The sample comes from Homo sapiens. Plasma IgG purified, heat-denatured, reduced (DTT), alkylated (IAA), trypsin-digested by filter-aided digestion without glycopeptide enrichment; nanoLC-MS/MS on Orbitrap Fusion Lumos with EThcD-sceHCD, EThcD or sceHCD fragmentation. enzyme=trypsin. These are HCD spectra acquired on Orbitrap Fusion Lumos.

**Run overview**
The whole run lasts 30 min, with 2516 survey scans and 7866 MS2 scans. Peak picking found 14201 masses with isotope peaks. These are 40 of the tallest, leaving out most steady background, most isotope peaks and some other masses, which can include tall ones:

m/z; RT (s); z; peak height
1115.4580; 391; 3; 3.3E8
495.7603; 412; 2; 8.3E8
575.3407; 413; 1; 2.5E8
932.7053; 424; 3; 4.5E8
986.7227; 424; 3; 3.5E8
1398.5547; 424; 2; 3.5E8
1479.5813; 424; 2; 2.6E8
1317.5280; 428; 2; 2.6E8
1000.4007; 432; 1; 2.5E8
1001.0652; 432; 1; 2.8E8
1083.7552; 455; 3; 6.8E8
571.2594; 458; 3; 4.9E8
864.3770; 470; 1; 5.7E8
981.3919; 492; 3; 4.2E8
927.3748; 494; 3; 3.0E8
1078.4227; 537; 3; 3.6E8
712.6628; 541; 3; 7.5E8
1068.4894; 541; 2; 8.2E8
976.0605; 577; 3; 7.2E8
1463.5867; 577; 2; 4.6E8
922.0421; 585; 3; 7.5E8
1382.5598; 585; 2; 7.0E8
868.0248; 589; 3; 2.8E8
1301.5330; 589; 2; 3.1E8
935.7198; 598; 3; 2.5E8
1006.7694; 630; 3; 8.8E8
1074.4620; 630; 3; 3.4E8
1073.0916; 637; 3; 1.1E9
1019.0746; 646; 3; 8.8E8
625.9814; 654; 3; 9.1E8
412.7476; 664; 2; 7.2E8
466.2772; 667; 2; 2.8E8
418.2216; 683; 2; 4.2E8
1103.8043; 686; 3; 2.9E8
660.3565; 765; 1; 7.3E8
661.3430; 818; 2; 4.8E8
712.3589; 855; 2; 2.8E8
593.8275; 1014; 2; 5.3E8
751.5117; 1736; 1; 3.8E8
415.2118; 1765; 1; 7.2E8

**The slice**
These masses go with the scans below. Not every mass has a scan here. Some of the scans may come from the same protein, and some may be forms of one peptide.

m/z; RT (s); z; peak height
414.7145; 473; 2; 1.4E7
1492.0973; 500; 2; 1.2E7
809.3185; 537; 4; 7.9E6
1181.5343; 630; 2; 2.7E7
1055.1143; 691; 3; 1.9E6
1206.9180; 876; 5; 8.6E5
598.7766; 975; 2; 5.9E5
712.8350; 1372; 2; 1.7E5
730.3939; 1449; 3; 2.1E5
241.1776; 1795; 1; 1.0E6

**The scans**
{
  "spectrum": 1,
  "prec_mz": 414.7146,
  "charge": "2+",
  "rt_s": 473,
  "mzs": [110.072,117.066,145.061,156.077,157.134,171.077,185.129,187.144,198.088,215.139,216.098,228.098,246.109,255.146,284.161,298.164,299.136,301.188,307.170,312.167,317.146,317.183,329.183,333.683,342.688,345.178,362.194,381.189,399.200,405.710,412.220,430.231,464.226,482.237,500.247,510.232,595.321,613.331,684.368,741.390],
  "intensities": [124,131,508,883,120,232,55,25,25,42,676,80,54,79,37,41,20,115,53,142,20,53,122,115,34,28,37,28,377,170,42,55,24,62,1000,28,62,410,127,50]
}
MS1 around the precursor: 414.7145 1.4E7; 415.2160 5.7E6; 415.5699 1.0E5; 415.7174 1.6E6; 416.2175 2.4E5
Plausible peptides: no peptide assigned

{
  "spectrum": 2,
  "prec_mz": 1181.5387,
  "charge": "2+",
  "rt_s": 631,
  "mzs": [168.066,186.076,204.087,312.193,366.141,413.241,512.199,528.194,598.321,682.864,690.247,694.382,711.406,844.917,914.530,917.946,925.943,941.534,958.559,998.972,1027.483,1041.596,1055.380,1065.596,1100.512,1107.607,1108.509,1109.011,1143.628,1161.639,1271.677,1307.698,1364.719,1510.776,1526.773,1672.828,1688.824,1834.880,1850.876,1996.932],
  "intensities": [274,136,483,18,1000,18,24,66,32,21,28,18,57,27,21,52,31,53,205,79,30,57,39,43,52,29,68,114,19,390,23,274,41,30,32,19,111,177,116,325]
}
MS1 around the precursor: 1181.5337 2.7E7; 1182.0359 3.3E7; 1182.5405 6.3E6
Plausible peptides:
1. TPLTAN[Glycan:HexNAc3Hex4Fuc1]ITK - probable
Ions assigned:
  312.193 b3
  413.241 b4
  598.321 b6
  711.406 b7
  694.382 b7-NH3
  168.066 HexNAc-2H2O oxonium
  186.076 HexNAc-H2O oxonium
  204.087 HexNAc oxonium
  366.141 HexHexNAc oxonium
  512.199 HexHexNAcFuc oxonium
  528.194 Hex2HexNAc oxonium
  682.864 Y2^2
  844.917 Y4^2
  925.943 Y5^2
  958.559 Y0
  1161.639 Y1
  1307.698 Y1+Fuc
  1364.719 Y2
  1510.776 Y2+Fuc
  1526.773 Y3
  1688.824 Y4
  1850.876 Y5

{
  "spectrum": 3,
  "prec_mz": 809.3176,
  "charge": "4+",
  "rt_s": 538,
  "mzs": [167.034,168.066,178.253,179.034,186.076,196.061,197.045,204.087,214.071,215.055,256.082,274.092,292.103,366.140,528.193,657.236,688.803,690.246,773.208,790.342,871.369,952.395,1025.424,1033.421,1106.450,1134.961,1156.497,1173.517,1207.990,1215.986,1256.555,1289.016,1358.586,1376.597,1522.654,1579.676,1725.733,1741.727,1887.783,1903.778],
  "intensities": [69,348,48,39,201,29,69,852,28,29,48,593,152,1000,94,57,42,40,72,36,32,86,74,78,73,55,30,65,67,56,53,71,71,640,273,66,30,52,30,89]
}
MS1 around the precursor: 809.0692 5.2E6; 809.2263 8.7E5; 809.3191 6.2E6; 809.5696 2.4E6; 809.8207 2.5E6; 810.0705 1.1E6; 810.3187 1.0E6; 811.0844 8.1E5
Plausible peptides: no confident match

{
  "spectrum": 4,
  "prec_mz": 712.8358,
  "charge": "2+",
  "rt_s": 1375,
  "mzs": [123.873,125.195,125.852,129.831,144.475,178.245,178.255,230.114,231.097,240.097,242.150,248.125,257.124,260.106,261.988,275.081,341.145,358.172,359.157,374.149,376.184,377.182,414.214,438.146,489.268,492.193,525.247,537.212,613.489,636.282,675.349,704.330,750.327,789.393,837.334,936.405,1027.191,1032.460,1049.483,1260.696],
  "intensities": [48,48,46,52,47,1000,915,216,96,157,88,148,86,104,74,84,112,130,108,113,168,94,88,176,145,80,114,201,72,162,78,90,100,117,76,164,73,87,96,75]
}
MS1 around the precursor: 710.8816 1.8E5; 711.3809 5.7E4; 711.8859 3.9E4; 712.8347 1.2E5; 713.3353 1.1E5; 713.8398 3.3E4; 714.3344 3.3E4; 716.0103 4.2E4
Plausible peptides:
1. VC[Carbamidomethyl]NYVNWIQQT - secure
Ions assigned:
  248.125 y2
  376.184 y3
  489.268 y4
  675.349 y5
  789.393 y6
  260.106 b2
  374.149 b3
  537.212 b4
  636.282 b5
  750.327 b6
  936.405 b7
  1049.483 b8
  230.114 y2-H2O
  231.097 y2-NH3
  358.172 y3-H2O
  359.157 y3-NH3
  1032.460 b8-NH3
  704.330 precursor-NH3^2
  377.182 internal NYV
  414.214 internal NWI
  438.146 internal C[Carbamidomethyl]NY

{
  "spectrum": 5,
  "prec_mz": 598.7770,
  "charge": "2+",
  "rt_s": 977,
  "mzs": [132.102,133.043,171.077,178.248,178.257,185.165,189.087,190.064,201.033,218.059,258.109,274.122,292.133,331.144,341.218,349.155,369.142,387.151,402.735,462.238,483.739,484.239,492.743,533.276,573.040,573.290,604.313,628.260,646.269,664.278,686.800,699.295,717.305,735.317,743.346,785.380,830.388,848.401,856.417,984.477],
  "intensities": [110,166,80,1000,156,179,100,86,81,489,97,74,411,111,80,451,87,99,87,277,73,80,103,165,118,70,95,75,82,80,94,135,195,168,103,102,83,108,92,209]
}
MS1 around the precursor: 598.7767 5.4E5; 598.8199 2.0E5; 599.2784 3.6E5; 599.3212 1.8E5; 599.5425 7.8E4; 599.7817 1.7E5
Plausible peptides:
1. STSESTAALGC[Carbamidomethyl]L - secure
Ions assigned:
  132.102 y1
  292.133 y2
  349.155 y3
  462.238 y4
  533.276 y5
  604.313 y6
  189.087 b2
  664.278 b7
  735.317 b8
  848.401 b9
  274.122 y2-H2O
  331.144 y3-H2O
  171.077 b2-H2O
  258.109 b3-H2O
  387.151 b4-H2O
  646.269 b7-H2O
  717.305 b8-H2O
  830.388 b9-H2O
  190.064 internal GC[Carbamidomethyl]-CO
  218.059 internal GC[Carbamidomethyl]
  133.043 imm. C(cam)

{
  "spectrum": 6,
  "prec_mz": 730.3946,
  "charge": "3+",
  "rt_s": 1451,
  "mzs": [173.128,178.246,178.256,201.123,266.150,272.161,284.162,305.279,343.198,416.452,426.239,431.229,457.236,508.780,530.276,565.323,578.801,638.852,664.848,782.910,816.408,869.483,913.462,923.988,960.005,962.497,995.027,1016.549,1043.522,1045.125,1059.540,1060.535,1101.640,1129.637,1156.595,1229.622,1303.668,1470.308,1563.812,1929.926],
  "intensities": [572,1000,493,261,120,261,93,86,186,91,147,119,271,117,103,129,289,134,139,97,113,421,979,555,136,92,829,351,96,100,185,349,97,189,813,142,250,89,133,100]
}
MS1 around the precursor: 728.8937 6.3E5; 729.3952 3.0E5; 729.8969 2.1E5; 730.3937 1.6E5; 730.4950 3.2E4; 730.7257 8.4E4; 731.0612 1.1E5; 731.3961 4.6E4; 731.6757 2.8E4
Plausible peptides:
1. KTAPYKNVNIQNFHISWK at M+1 - outside chance
Ions assigned:
  1059.540 y8
  530.276 y8^2
  1016.549 b9
  508.780 b9^2
  1129.637 b10
  565.323 b10^2
  913.462 y7-H2O
  457.236 y7-H2O^2
  284.162 b3-NH3
  1101.640 a10
  1060.535 y8 13C

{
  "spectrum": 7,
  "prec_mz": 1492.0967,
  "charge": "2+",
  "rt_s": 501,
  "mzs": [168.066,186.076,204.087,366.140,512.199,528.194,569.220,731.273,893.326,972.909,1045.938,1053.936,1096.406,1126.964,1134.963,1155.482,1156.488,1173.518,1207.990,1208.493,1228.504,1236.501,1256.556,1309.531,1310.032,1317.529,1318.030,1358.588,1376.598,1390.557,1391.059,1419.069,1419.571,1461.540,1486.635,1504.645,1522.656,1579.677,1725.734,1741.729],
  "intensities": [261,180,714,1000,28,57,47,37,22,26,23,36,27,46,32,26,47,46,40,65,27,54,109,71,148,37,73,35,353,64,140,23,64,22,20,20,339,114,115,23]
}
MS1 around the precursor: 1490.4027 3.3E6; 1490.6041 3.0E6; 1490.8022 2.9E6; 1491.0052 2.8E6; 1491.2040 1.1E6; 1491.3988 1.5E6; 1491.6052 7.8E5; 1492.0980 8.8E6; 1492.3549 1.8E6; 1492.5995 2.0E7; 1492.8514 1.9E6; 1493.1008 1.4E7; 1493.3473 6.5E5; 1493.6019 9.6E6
Plausible peptides: unknown

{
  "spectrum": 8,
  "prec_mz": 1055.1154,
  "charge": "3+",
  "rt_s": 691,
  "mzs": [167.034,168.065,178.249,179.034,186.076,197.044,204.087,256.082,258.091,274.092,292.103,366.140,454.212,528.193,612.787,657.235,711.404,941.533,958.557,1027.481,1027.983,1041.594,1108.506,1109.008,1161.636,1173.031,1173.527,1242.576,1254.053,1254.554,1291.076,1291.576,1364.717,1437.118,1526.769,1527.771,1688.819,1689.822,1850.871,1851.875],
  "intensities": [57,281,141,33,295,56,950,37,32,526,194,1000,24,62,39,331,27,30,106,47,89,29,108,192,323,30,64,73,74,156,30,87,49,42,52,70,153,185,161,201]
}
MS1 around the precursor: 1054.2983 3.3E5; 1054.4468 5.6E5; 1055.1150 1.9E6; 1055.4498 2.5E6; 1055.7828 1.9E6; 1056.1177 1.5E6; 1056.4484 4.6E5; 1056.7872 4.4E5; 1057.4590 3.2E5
Plausible peptides: none found

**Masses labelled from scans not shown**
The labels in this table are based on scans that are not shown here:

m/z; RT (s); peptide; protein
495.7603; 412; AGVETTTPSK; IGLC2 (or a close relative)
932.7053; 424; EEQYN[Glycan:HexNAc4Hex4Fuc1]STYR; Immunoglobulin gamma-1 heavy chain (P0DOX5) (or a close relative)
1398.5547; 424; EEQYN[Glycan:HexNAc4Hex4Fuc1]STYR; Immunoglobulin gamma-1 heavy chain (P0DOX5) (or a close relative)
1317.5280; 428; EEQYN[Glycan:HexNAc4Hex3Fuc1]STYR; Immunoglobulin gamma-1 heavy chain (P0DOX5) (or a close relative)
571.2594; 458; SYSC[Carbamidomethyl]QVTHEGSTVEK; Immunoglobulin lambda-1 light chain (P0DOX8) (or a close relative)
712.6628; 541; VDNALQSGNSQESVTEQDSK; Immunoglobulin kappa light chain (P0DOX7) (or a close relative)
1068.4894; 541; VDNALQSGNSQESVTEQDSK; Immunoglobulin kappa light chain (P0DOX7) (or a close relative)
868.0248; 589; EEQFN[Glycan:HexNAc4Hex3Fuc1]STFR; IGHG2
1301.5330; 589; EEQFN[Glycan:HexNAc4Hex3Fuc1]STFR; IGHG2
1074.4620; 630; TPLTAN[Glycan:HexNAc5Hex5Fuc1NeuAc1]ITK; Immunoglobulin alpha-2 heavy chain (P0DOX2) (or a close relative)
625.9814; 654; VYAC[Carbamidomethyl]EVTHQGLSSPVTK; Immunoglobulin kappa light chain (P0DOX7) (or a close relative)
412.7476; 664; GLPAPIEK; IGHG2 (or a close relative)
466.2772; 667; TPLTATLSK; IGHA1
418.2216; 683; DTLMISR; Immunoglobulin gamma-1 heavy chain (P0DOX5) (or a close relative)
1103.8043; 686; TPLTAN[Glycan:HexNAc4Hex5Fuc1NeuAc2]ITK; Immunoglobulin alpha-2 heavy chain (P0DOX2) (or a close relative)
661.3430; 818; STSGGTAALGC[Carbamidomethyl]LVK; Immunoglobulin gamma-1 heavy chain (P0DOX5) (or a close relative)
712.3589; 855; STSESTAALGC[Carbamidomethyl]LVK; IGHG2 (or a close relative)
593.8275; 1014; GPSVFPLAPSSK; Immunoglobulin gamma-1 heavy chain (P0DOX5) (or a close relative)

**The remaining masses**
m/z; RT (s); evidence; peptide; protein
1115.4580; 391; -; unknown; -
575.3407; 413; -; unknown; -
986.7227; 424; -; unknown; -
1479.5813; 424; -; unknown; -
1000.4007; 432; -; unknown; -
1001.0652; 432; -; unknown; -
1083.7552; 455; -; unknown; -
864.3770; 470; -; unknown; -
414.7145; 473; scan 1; unknown; -
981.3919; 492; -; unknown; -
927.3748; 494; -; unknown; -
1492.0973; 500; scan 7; unknown; -
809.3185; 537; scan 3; unknown; -
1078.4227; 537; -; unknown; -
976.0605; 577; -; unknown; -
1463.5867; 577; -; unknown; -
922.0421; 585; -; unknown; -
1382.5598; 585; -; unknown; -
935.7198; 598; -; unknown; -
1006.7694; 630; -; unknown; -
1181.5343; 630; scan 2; TPLTAN[Glycan:HexNAc3Hex4Fuc1]ITK; Immunoglobulin alpha-2 heavy chain (P0DOX2) (or a close relative)
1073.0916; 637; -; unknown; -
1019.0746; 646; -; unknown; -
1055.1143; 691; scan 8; unknown; -
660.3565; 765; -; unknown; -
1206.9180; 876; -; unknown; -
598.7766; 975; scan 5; STSESTAALGC[Carbamidomethyl]L; IGHG2 (or a close relative)
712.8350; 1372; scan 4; VC[Carbamidomethyl]NYVNWIQQT; Trypsin (P00761) of Sus scrofa, a contaminant
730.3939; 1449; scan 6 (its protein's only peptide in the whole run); KTAPYKNVNIQNFHISWK at M+1 (only a guess); ACTN1, if the peptide is right (rests on one peptide)
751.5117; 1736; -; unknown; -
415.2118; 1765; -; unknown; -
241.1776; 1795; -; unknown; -